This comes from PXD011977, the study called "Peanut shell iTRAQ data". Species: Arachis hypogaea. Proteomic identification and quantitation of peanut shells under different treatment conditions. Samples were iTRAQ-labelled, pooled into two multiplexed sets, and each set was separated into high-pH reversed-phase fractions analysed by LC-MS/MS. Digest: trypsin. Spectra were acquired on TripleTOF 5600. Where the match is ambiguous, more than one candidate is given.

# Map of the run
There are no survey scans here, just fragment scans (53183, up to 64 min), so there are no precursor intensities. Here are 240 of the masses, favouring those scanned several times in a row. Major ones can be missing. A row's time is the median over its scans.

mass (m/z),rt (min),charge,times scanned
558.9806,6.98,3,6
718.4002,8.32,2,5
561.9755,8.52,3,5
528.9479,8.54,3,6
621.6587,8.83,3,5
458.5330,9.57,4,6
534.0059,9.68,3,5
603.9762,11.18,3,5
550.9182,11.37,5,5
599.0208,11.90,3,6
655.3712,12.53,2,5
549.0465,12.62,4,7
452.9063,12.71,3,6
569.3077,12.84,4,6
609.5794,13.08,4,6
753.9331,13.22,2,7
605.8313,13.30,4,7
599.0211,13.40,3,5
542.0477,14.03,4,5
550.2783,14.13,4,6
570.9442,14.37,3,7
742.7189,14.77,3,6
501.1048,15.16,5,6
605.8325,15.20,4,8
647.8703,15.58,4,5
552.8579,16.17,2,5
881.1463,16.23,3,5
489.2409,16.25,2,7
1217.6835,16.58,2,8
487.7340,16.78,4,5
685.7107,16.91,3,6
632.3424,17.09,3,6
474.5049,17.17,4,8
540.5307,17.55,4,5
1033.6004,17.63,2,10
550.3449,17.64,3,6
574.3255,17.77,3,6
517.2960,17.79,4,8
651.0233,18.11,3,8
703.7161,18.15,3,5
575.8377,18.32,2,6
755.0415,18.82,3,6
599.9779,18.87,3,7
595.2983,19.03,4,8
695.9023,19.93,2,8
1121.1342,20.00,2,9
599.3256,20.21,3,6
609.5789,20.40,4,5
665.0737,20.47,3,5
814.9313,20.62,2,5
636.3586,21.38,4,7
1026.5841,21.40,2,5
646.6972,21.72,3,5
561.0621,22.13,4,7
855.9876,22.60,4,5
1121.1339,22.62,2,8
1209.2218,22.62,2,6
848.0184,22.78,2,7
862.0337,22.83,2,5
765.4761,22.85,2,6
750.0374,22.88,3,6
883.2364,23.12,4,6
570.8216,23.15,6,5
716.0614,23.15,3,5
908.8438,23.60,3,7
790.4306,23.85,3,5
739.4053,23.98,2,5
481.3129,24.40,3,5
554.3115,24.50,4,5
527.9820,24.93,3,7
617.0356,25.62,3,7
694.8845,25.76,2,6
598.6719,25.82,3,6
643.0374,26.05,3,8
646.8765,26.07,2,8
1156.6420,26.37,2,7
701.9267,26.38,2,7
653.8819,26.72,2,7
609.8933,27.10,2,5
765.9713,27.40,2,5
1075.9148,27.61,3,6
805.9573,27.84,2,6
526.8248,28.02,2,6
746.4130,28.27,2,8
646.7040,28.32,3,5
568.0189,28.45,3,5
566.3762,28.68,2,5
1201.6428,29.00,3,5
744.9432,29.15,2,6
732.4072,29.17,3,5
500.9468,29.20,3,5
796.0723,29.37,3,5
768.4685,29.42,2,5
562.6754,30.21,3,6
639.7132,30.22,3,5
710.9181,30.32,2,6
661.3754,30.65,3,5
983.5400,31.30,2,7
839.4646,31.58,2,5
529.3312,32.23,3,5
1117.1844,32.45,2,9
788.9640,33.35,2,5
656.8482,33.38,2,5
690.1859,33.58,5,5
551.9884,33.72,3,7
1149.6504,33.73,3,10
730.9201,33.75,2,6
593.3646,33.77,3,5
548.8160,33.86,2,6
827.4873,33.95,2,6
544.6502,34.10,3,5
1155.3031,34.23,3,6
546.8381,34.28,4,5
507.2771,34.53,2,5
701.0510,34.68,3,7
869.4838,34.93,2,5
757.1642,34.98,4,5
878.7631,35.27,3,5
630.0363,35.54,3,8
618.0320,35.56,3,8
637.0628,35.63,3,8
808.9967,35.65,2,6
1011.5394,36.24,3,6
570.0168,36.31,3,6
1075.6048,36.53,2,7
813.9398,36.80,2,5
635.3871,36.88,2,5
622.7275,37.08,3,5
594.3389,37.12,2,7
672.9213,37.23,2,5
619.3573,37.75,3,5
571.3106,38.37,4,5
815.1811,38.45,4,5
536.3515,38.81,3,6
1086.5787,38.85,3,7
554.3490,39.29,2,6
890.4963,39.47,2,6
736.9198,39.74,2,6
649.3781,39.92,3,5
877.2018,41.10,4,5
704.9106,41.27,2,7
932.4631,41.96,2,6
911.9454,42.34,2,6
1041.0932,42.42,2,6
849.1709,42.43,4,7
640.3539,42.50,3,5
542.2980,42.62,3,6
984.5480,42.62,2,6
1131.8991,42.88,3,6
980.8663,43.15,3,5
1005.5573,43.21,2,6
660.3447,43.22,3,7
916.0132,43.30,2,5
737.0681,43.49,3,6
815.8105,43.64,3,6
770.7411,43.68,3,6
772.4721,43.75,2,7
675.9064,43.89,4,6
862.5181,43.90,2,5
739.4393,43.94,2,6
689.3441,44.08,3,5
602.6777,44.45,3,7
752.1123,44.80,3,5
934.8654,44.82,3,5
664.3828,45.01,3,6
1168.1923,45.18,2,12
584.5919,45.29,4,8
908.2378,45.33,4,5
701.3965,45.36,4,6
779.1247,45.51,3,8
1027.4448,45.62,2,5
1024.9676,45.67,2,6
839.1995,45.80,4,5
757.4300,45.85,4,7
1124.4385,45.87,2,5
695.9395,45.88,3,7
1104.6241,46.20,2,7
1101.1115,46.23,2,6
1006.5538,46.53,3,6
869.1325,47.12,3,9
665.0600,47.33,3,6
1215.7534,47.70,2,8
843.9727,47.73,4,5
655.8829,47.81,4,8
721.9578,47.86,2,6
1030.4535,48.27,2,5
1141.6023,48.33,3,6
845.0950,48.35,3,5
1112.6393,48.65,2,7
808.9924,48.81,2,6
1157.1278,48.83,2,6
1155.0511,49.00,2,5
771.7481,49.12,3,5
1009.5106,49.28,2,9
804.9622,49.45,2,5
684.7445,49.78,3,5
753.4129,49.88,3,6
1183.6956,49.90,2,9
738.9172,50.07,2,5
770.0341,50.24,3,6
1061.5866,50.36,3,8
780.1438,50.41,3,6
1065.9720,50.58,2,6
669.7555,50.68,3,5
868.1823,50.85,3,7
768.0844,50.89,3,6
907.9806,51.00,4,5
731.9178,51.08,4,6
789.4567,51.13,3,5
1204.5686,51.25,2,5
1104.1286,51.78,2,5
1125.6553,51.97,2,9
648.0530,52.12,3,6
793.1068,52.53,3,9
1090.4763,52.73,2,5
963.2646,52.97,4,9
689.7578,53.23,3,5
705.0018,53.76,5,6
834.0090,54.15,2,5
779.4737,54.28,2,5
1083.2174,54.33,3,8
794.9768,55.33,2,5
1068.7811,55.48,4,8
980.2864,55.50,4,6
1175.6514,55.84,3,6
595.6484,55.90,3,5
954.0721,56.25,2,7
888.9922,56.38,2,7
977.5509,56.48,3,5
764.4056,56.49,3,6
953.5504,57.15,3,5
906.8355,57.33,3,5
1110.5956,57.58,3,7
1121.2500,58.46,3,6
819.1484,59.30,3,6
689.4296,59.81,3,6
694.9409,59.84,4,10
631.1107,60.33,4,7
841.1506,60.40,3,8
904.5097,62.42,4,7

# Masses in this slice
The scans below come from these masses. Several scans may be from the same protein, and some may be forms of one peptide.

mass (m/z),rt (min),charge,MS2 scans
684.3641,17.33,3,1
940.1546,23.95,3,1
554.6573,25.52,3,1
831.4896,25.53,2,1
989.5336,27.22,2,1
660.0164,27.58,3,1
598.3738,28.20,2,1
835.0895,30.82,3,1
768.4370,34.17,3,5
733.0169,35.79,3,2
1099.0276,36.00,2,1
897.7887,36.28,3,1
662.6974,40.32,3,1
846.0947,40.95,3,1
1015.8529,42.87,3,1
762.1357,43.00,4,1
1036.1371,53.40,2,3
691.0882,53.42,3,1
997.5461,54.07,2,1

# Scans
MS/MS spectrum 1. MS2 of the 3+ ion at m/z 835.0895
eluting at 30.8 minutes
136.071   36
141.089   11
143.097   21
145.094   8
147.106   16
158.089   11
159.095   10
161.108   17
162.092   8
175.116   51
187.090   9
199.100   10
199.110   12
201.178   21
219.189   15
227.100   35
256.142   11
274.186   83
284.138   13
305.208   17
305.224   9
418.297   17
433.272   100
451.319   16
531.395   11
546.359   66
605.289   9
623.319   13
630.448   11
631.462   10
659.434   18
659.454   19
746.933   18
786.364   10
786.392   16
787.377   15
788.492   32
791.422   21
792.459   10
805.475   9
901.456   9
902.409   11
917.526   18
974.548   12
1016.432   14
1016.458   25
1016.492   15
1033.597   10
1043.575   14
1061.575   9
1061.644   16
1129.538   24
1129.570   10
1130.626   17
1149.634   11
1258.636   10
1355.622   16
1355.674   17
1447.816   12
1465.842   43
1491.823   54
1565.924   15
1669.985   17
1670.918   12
Peak labels: 175.116: y1, 274.186: y2, 623.319: y5, 786.392: y6, 1016.432: y8, 1129.538: y9, 1355.622: y11, 433.272: b1, 546.359: b2, 659.434: b3, 788.492: b4, 917.526: b5, 974.548: b6, 1061.575: b7, 1043.575: b7-H2O
Shortlist:
- (itraq8)-QILEEGSSPEIDDYYADVR	0.99
Protein: Uncharacterized protein (Ahy_B03g065430, A0A445A1L1)

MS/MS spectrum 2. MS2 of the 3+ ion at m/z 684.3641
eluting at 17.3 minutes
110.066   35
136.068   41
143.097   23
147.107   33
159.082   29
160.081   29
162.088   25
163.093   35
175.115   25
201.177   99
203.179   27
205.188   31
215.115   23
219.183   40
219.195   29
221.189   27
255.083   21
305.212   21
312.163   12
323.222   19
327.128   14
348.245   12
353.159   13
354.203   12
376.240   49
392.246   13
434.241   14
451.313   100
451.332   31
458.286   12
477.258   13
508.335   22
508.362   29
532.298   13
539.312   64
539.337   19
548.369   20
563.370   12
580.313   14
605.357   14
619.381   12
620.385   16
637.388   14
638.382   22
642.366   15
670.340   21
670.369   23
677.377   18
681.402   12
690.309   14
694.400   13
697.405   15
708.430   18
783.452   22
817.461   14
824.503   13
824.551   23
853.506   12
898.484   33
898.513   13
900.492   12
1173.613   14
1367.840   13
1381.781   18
Peak labels: 451.313: y1, 508.335: y2, 637.388: y3, 708.430: y4, 539.312: b2, 783.452: b4, 619.381: y3-H2O, 642.366: a3, 305.212: cleaved tag
Shortlist:
- (itraq8)-AYMLDTQESAEGK(itraq8)	0.99
Protein: Pre-mRNA-splicing factor SYF2 (Ahy_A09g041923, A0A445BE83)

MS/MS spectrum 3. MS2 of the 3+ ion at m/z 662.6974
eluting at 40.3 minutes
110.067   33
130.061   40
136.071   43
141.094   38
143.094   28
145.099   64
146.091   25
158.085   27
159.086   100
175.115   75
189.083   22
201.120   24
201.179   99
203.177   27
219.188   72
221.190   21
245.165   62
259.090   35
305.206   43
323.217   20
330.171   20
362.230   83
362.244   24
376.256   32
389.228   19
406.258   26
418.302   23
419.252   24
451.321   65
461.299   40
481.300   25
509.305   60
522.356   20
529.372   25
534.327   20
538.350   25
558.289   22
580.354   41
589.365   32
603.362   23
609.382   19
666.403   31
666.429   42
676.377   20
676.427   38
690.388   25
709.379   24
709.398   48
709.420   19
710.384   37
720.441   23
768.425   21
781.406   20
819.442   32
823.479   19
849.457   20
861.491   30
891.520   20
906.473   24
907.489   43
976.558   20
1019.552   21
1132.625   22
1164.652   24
Peak labels: 676.427: y5, 861.491: y7, 362.230: b1, 509.305: b2, 709.379: b4, 481.300: a2
Shortlist:
- (itraq8)-GFAELSTDGQFLQLR	0.90
Protein: Intermembrane lipid transfer protein VPS13-like C-terminal domain-containing protein (Ahy_Scaffold1g107046, A0A444WUE5)
Another precursor seems to contribute: (itraq8)-GVQMEGLLWGASK(itraq8), charge 3, m/z 662.04; its peaks: 461.299: b2, 538.350: y2, 609.382: y3, 666.403: y4, 1019.552: b7, 1132.625: b8

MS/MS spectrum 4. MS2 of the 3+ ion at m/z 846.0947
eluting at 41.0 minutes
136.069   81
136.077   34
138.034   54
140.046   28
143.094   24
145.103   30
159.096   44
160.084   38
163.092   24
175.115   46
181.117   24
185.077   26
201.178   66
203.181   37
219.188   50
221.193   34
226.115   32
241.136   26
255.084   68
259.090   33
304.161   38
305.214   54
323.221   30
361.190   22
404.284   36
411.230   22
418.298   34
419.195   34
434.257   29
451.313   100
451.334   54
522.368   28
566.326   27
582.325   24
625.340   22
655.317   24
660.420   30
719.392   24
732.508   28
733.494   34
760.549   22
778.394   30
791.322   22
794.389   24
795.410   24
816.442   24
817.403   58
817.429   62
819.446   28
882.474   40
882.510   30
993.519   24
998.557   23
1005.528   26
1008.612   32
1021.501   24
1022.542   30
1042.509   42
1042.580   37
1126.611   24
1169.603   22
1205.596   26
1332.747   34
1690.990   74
Peak labels: 794.389: y6, 1021.501: y8, 817.403: b4, 1042.509: b6, 1205.596: b7, 136.077: immonium Y, 305.214: cleaved tag
Shortlist:
- (itraq8)-YFSDPQYYFQVNDQYVR	0.90
Protein: Uncharacterized protein (Ahy_A04g017395, A0A445DAT8)

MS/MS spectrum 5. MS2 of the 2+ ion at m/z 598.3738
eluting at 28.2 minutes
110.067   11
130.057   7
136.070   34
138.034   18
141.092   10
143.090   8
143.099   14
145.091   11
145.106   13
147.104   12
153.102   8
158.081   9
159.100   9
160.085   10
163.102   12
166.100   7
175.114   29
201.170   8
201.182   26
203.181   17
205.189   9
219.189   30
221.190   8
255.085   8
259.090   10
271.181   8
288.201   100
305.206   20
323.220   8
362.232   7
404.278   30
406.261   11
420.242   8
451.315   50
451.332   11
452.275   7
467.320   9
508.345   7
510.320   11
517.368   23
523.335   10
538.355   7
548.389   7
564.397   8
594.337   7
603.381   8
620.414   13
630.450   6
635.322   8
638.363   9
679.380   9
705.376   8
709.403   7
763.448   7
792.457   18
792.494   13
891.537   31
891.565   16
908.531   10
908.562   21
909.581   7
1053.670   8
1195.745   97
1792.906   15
Peak labels: 288.201: y2, 679.380: y5, 792.457: y6, 404.278: b1, 517.368: b2, 630.450: b3, 908.531: b5, 271.181: y2-NH3
Shortlist:
- (itraq8)-VLIYDLR	0.98
Protein: Nucleolar protein (Ahy_B09g098605, A0A444XRL8)

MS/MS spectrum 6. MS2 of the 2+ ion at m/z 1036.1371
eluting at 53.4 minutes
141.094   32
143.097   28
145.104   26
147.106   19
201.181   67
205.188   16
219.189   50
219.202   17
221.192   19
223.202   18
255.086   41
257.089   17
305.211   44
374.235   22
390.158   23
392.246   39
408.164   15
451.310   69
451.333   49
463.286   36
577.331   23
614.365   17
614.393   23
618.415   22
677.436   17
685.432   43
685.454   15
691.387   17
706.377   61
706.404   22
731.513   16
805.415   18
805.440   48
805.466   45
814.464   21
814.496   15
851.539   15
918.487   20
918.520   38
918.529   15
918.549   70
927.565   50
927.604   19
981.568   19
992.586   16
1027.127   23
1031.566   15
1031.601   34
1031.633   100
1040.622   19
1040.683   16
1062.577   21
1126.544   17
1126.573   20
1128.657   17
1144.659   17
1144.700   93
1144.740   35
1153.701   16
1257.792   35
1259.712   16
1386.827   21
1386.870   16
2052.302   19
Peak labels: 451.310: y1, 614.393: y2, 685.432: y3, 814.464: y4, 927.565: y5, 1040.622: y6, 1153.701: y7, 392.246: b1, 463.286: b2, 577.331: b3, 706.377: b4, 805.440: b5, 918.520: b6, 1031.601: b7, 1144.700: b8, 1257.792: b9, 1386.827: b10, 1027.127: precursor-H2O²⁺
Shortlist:
- (itraq8)-SANEVLLIIEAYK(itraq8)	0.99
Protein: DUF3700 domain-containing protein (Ahy_A04g021262, A0A445DK59)

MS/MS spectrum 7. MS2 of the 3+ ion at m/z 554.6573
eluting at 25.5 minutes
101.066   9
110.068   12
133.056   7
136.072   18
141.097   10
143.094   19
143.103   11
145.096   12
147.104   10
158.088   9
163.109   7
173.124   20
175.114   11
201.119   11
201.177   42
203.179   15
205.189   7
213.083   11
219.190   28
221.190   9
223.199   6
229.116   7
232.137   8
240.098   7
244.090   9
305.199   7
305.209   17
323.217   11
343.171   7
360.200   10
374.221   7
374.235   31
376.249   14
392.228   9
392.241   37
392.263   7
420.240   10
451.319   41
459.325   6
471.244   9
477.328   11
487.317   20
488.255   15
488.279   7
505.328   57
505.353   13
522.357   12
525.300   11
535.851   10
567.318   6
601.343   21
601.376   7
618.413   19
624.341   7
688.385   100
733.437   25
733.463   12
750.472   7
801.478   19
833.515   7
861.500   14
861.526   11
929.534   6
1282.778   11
Peak labels: 232.137: y2, 360.200: y3, 488.255: y4, 601.343: y5, 688.385: y6, 929.534: y8, 392.241: b1, 505.328: b2, 618.413: b3, 733.437: b4, 861.500: b5, 343.171: y3-NH3, 392.228: y7-H2O²⁺, 487.317: b2-H2O, 477.328: a2
Shortlist:
- (itraq8)-SLIDQISLQQGR	0.99
Protein: Alpha-1,3-mannosyl-glycoprotein 2-beta-N-acetylglucosaminyltransferase (Ahy_A01g004703, A0A445EWX8)

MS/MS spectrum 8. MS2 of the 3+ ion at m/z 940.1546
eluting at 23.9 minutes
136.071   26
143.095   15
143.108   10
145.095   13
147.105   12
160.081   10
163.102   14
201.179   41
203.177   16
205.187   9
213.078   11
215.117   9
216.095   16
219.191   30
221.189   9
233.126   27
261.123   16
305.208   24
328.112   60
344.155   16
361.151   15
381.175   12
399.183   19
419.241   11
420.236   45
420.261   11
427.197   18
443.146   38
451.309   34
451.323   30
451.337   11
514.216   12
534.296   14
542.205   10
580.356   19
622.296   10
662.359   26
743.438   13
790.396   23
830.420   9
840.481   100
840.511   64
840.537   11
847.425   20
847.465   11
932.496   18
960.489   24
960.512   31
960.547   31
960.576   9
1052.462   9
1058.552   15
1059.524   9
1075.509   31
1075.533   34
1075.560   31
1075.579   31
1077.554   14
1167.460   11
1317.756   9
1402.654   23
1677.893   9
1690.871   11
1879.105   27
Peak labels: 451.323: y1, 580.356: y2, 743.438: y3, 840.481: y4, 534.296: y6²⁺, 420.236: b1, 790.396: b4, 847.425: b5, 960.512: b6, 1075.533: b7, 1402.654: b10, 443.146: int(DPDD)
Shortlist:
- (itraq8)-N(deam)NQQGIDPDDVYSQVPYEK(itraq8)	0.90
Protein: Leucine aminopeptidase (Ahy_B09g099503, A0A444XUU8)

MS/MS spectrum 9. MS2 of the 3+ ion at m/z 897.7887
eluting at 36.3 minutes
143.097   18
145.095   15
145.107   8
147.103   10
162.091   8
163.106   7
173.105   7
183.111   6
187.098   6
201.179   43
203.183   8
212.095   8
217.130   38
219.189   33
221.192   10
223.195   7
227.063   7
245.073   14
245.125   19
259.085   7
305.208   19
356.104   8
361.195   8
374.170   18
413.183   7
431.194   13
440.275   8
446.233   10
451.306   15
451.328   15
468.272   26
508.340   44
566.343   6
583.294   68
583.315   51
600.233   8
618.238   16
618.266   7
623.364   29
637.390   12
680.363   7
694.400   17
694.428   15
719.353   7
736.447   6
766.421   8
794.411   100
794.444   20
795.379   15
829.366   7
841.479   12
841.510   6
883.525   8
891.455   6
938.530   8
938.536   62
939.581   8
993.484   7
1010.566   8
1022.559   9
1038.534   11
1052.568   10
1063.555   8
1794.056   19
Peak labels: 508.340: y2, 623.364: y3, 694.400: y4, 841.479: y5, 938.530: y6, 1052.568: y7, 468.272: b1, 583.294: b2, 680.363: b3, 794.411: b4, 891.455: b5, 1038.534: b6, 440.275: a1, 374.170: int(PFE), 431.194: int(PFAD), 618.238: int(PFEED)
Shortlist:
- (itraq8)-YDPNPFEEDEVNPFADGK(itraq8)	0.99
Protein: Secretory carrier-associated membrane protein (Ahy_A03g015376, A0A445E0D6)

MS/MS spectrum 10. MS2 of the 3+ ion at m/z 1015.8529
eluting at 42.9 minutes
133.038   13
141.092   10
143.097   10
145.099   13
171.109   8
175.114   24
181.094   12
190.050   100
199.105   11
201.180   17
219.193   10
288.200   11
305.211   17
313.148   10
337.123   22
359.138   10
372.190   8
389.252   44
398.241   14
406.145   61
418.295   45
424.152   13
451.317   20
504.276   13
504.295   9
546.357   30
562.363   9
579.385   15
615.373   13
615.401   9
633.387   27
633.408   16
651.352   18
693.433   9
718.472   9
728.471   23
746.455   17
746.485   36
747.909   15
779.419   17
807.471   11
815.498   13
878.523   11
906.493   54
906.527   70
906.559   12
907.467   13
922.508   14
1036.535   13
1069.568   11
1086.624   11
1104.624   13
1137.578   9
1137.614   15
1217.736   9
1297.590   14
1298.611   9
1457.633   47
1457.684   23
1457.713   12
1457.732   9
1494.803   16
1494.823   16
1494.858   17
Peak labels: 288.200: y2, 389.252: y3, 504.276: y4, 651.352: y5, 779.419: y6, 907.467: y7, 1297.590: y10, 1457.633: y11, 418.295: b1, 546.357: b2, 633.387: b3, 746.485: b4, 906.493: b5, 1104.624: b7, 615.373: b3-H2O, 728.471: b4-H2O, 359.138: int(C(cam)PT), 372.190: int(TGNV), 305.211: cleaved tag
Shortlist:
- (itraq8)-IQSLC(cam)PTITGNVC(cam)C(cam)TEQQFDTLR	0.99
Protein: SSD domain-containing protein (Ahy_B07g088955, A0A444YG35)

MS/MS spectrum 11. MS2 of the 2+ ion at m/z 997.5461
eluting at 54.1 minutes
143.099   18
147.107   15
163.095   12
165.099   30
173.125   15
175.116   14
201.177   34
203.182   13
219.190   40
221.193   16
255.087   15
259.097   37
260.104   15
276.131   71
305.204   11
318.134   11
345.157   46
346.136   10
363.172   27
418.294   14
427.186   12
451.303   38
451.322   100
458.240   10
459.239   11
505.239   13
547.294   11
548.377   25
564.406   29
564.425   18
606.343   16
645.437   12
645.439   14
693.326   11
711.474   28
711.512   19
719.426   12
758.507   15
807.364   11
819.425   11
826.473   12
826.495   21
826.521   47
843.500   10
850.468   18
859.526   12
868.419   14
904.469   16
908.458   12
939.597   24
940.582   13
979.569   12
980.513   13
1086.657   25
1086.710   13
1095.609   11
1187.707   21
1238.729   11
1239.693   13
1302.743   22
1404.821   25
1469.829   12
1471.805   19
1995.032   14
Peak labels: 451.322: y1, 564.406: y2, 711.474: y3, 826.495: y4, 939.597: y5, 1086.657: y6, 1187.707: y7, 1302.743: y8, 276.131: b2, 363.172: b3, 807.364: b7, 345.157: b3-H2O, 346.136: b3-NH3, 458.240: b4-H2O, 318.134: int(TDT)
Shortlist:
- FQSIDTDTFLDFLK(itraq8)	0.99
Protein: Leucine aminopeptidase (Ahy_B09g099503, A0A444XUU8)

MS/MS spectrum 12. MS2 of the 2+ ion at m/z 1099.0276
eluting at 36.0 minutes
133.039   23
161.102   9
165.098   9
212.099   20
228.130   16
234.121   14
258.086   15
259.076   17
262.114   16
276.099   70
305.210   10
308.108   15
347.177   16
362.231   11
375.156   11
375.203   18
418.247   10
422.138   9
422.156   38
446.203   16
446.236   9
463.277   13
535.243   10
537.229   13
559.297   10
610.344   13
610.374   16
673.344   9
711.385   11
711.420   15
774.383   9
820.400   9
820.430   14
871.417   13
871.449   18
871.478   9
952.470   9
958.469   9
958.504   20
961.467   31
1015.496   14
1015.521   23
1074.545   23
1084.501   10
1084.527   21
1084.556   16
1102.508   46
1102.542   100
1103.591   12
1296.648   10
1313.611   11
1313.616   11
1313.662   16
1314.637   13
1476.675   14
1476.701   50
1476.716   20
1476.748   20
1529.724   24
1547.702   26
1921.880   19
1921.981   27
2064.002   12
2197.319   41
Peak labels: 276.099: y2, 362.231: b1, 463.277: b2, 610.344: b3, 711.385: b4, 871.417: b5, 958.469: b6, 1015.496: b7, 1102.508: b8, 1313.611: b10, 1476.675: b11, 1547.702: b12, 1921.880: b15, 1084.501: b8-H2O, 1529.724: b12-H2O, 375.203: int(INF), 446.203: int(PNYA), 446.236: int(AINF), 305.210: cleaved tag
Shortlist:
- (itraq8)-GTFTC(cam)SGSPNYAINFC(cam)P	0.99
Protein: Thaumatin-like protein (Ahy_A02g005535, A0A445E6Y1)

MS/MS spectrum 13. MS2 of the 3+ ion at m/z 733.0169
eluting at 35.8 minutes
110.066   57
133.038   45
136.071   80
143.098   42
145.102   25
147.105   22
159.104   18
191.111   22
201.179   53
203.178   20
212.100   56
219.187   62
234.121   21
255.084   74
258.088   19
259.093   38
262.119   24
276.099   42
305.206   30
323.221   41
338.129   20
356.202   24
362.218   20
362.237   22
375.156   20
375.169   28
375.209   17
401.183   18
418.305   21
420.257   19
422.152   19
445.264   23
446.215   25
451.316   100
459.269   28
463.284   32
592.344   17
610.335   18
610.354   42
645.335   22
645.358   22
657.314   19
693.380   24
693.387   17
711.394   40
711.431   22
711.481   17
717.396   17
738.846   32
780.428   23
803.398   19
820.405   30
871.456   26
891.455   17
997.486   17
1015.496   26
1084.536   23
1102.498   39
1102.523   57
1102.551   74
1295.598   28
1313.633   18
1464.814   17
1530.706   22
Same neutral mass as scan 12, at another charge and at about the same time. Recurring here: scan 12's b1, b2, b3, b4, b7, b8, b10 and y2.
Peak labels: 276.099: y2, 362.237: b1, 463.284: b2, 610.354: b3, 711.394: b4, 1015.496: b7, 1102.523: b8, 1313.633: b10, 445.264: b2-H2O, 592.344: b3-H2O, 693.387: b4-H2O, 997.486: b7-H2O, 1295.598: b10-H2O, 1530.706: b12-NH3, 375.169: int(PNY), 422.152: int(NFC(cam))
Shortlist:
- (itraq8)-GTFTC(cam)SGSPNYAINFC(cam)P	0.99
Protein: Thaumatin-like protein (Ahy_A02g005535, A0A445E6Y1)

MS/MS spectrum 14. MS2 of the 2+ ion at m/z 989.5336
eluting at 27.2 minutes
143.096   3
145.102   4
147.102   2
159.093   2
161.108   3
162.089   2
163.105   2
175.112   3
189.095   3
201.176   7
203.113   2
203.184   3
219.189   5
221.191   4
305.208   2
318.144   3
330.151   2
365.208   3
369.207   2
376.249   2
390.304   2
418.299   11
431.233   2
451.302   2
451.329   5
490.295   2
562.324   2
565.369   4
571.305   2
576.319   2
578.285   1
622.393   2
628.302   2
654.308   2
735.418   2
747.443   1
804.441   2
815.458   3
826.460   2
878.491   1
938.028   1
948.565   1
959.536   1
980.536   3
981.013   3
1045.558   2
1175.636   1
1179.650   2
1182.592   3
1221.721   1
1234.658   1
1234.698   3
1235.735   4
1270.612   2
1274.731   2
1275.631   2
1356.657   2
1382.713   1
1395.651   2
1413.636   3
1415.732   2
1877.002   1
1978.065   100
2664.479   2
Peak labels: 576.319: y5, 1182.592: y10, 1356.657: y12, 1413.636: y13, 418.299: b1, 565.369: b2, 622.393: b3, 1395.651: y13-H2O, 390.304: a1, 980.536: precursor-H2O²⁺, 981.013: precursor-NH3²⁺
Shortlist:
- (itraq8)-LFGSSSEYVQSNISR	0.90
Protein: Uncharacterized protein (Ahy_A04g017395, A0A445DAT8)

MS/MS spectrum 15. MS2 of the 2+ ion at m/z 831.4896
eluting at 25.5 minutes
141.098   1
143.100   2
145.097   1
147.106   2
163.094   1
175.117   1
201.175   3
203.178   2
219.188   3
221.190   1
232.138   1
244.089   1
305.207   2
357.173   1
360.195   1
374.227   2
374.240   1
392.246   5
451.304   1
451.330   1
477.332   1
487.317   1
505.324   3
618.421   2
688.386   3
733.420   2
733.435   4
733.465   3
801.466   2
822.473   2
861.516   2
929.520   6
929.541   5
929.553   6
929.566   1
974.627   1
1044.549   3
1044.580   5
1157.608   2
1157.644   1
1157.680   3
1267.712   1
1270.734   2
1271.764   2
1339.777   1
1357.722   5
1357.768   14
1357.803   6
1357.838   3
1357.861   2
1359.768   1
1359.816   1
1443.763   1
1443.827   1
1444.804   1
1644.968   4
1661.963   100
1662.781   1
The same neutral mass as scan 7, in a different charge state and at about the same time. Shared peaks include scan 7's b1, b2, b3, b4, y2, y3, y6 and y8.
Peak labels: 175.117: y1, 232.138: y2, 360.195: y3, 688.386: y6, 801.466: y7, 929.520: y8, 1044.549: y9, 1157.644: y10, 1270.734: y11, 392.246: b1, 505.324: b2, 618.421: b3, 733.435: b4, 487.317: b2-H2O, 1044.580: b7-NH3, 1157.680: b8-NH3, 477.332: a2, 822.473: precursor-H2O²⁺, 1661.963: precursor
Shortlist:
- (itraq8)-SLIDQISLQQGR	0.99
Protein: Alpha-1,3-mannosyl-glycoprotein 2-beta-N-acetylglucosaminyltransferase (Ahy_A01g004703, A0A445EWX8)

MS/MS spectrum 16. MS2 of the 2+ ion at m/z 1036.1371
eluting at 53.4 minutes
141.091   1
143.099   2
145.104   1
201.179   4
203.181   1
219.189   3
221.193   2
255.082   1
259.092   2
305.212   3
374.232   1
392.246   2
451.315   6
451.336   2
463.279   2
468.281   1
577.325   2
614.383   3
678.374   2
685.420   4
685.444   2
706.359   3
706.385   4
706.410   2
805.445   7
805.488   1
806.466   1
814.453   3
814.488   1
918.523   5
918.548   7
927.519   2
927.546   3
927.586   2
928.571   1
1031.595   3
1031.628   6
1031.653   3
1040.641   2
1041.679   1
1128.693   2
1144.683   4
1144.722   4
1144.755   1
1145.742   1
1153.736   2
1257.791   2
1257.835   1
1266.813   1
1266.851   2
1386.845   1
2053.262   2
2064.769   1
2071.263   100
Same precursor as scan 6 and at about the same time. The peaks in common include scan 6's b8, b9, y1, y2, y3, y4, y5 and y6.
Peak labels: 451.315: y1, 614.383: y2, 685.420: y3, 814.453: y4, 927.546: y5, 1040.641: y6, 1153.736: y7, 1266.813: y8, 392.246: b1, 463.279: b2, 577.325: b3, 706.359: b4, 805.445: b5, 918.523: b6, 1031.595: b7, 1144.683: b8, 1257.791: b9, 678.374: a4, 305.212: cleaved tag
Shortlist:
- (itraq8)-SANEVLLIIEAYK(itraq8)	0.99
Protein: DUF3700 domain-containing protein (Ahy_A04g021262, A0A445DK59)

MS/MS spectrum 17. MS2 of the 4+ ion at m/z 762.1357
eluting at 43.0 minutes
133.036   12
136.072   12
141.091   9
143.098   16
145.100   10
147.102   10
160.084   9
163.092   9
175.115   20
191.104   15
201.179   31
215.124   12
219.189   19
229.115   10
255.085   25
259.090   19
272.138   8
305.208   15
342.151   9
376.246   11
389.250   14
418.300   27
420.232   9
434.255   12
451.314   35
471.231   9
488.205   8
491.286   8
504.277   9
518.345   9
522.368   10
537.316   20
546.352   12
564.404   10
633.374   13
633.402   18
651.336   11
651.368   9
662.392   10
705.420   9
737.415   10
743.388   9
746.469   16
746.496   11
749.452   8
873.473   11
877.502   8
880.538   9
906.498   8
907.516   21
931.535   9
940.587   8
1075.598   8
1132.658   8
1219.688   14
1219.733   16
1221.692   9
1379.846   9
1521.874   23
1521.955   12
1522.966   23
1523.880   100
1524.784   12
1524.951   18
The same neutral mass as scan 10, in a different charge state and at about the same time. Shared peaks include scan 10's b1, b2, b4, b5, y3 and y4.
Peak labels: 389.250: y3, 504.277: y4, 651.336: y5, 418.300: b1, 546.352: b2, 746.469: b4, 906.498: b5
Shortlist:
- (itraq8)-IQSLC(cam)PTITGNVC(cam)C(cam)TEQQFDTLR	0.90
Protein: SSD domain-containing protein (Ahy_B07g088955, A0A444YG35)

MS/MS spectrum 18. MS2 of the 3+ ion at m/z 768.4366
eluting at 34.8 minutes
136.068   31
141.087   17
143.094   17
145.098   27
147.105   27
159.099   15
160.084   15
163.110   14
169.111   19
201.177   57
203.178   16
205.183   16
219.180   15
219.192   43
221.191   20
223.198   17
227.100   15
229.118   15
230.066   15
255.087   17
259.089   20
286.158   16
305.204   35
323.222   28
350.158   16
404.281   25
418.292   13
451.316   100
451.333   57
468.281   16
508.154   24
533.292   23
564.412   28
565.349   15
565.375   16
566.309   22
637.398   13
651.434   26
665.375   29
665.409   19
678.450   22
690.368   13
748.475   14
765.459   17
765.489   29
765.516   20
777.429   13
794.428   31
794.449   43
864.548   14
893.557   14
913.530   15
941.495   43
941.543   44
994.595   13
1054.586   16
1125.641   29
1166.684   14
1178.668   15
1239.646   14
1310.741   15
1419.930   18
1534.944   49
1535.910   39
Peak labels: nothing assigned
Shortlist: unassigned

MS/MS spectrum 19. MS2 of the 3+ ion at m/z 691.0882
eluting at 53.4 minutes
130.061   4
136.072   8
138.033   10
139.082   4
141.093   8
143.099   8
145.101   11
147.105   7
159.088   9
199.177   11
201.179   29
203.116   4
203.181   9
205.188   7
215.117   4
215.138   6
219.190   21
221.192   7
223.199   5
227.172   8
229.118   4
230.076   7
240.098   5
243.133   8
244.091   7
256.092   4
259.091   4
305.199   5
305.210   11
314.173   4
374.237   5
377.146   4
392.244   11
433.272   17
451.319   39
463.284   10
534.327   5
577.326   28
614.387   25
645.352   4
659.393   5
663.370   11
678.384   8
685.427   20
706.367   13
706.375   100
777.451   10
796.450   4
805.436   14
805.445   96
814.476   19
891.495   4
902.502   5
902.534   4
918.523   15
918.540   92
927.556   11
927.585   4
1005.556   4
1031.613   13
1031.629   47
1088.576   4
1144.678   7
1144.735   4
Same neutral mass as scan 6, in a different charge state and at about the same time. The peaks in common include that scan's b6, b7, b8, y1, y2, y3, y4 and y5.
Peak labels: 451.319: y1, 614.387: y2, 685.427: y3, 814.476: y4, 927.556: y5, 392.244: b1, 463.284: b2, 577.326: b3, 706.367: b4, 805.436: b5, 918.523: b6, 1031.613: b7, 1144.678: b8, 796.450: y4-H2O, 314.173: int(IEA)
Shortlist:
- (itraq8)-SANEVLLIIEAYK(itraq8)	0.99
Protein: DUF3700 domain-containing protein (Ahy_A04g021262, A0A445DK59)

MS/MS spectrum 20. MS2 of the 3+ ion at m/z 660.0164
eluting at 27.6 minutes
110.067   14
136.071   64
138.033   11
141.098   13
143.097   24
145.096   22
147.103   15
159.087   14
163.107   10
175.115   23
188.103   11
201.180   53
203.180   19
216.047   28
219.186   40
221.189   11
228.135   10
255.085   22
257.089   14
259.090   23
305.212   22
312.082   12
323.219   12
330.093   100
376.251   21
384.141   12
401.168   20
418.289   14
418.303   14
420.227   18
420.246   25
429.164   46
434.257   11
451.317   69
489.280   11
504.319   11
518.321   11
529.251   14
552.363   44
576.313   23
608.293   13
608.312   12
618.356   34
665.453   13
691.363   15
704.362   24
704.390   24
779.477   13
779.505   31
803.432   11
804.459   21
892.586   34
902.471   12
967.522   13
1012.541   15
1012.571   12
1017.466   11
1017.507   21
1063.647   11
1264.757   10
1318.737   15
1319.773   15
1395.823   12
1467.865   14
Peak labels: 489.280: y4, 576.313: y5, 704.362: y6, 803.432: y7, 418.303: b1, 1012.541: b7, 305.212: cleaved tag
Shortlist:
- (itraq8)-LFGSSSEYVQSNISR	0.90
Protein: Uncharacterized protein (Ahy_A04g017395, A0A445DAT8)

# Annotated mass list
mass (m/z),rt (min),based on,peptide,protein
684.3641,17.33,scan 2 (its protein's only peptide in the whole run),(itraq8)-AYMLDTQESAEGK(itraq8),Pre-mRNA-splicing factor SYF2 (A0A445BE83) (rests on one peptide)
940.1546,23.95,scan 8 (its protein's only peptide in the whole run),(itraq8)-N(deam)NQQGIDPDDVYSQVPYEK(itraq8),Leucine aminopeptidase (A0A444XUU8) (rests on one peptide)
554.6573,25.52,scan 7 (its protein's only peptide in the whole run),(itraq8)-SLIDQISLQQGR,"Alpha-1,3-mannosyl-glycoprotein 2-beta-N-acetylglucosaminyltransferase (A0A445EWX8) (rests on one peptide)"
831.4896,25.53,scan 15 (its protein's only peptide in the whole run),(itraq8)-SLIDQISLQQGR,"Alpha-1,3-mannosyl-glycoprotein 2-beta-N-acetylglucosaminyltransferase (A0A445EWX8) (rests on one peptide)"
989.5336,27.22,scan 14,(itraq8)-LFGSSSEYVQSNISR,Uncharacterized protein (A0A445DAT8)
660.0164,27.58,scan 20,(itraq8)-LFGSSSEYVQSNISR,Uncharacterized protein (A0A445DAT8)
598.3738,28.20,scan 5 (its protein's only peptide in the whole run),(itraq8)-VLIYDLR,Nucleolar protein (A0A444XRL8) (rests on one peptide)
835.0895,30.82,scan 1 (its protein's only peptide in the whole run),(itraq8)-QILEEGSSPEIDDYYADVR,Uncharacterized protein (A0A445A1L1) (rests on one peptide)
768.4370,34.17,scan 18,no label,-
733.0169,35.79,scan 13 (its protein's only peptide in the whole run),(itraq8)-GTFTC(cam)SGSPNYAINFC(cam)P,Thaumatin-like protein (A0A445E6Y1) (rests on one peptide)
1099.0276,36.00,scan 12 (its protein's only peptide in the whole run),(itraq8)-GTFTC(cam)SGSPNYAINFC(cam)P,Thaumatin-like protein (A0A445E6Y1) (rests on one peptide)
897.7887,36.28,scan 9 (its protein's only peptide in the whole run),(itraq8)-YDPNPFEEDEVNPFADGK(itraq8),Secretory carrier-associated membrane protein (A0A445E0D6) (rests on one peptide)
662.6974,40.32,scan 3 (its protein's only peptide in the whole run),(itraq8)-GFAELSTDGQFLQLR,Intermembrane lipid transfer protein VPS13-like C-terminal domain-containing protein (A0A444WUE5) (rests on one peptide)
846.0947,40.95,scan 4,(itraq8)-YFSDPQYYFQVNDQYVR,Uncharacterized protein (A0A445DAT8)
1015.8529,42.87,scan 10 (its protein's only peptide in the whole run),(itraq8)-IQSLC(cam)PTITGNVC(cam)C(cam)TEQQFDTLR,SSD domain-containing protein (A0A444YG35) (rests on one peptide)
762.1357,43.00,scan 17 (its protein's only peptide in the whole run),(itraq8)-IQSLC(cam)PTITGNVC(cam)C(cam)TEQQFDTLR,SSD domain-containing protein (A0A444YG35) (rests on one peptide)
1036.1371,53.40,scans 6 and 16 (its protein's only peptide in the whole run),(itraq8)-SANEVLLIIEAYK(itraq8),DUF3700 domain-containing protein (A0A445DK59) (rests on one peptide)
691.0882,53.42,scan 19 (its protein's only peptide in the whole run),(itraq8)-SANEVLLIIEAYK(itraq8),DUF3700 domain-containing protein (A0A445DK59) (rests on one peptide)
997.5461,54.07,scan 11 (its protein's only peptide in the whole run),FQSIDTDTFLDFLK(itraq8),Leucine aminopeptidase (A0A444XUU8) (rests on one peptide)

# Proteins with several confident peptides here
- Scans 4, 14 and 20: 2 peptides of Uncharacterized protein (Ahy_A04g017395, A0A445DAT8). These scans cover residues 49-80 of its 272 residues.
- Scans 8 and 11: 2 peptides of Leucine aminopeptidase (Ahy_B09g099503, A0A444XUU8). These scans cover residues 375-393 and 423-436 of its 609 residues.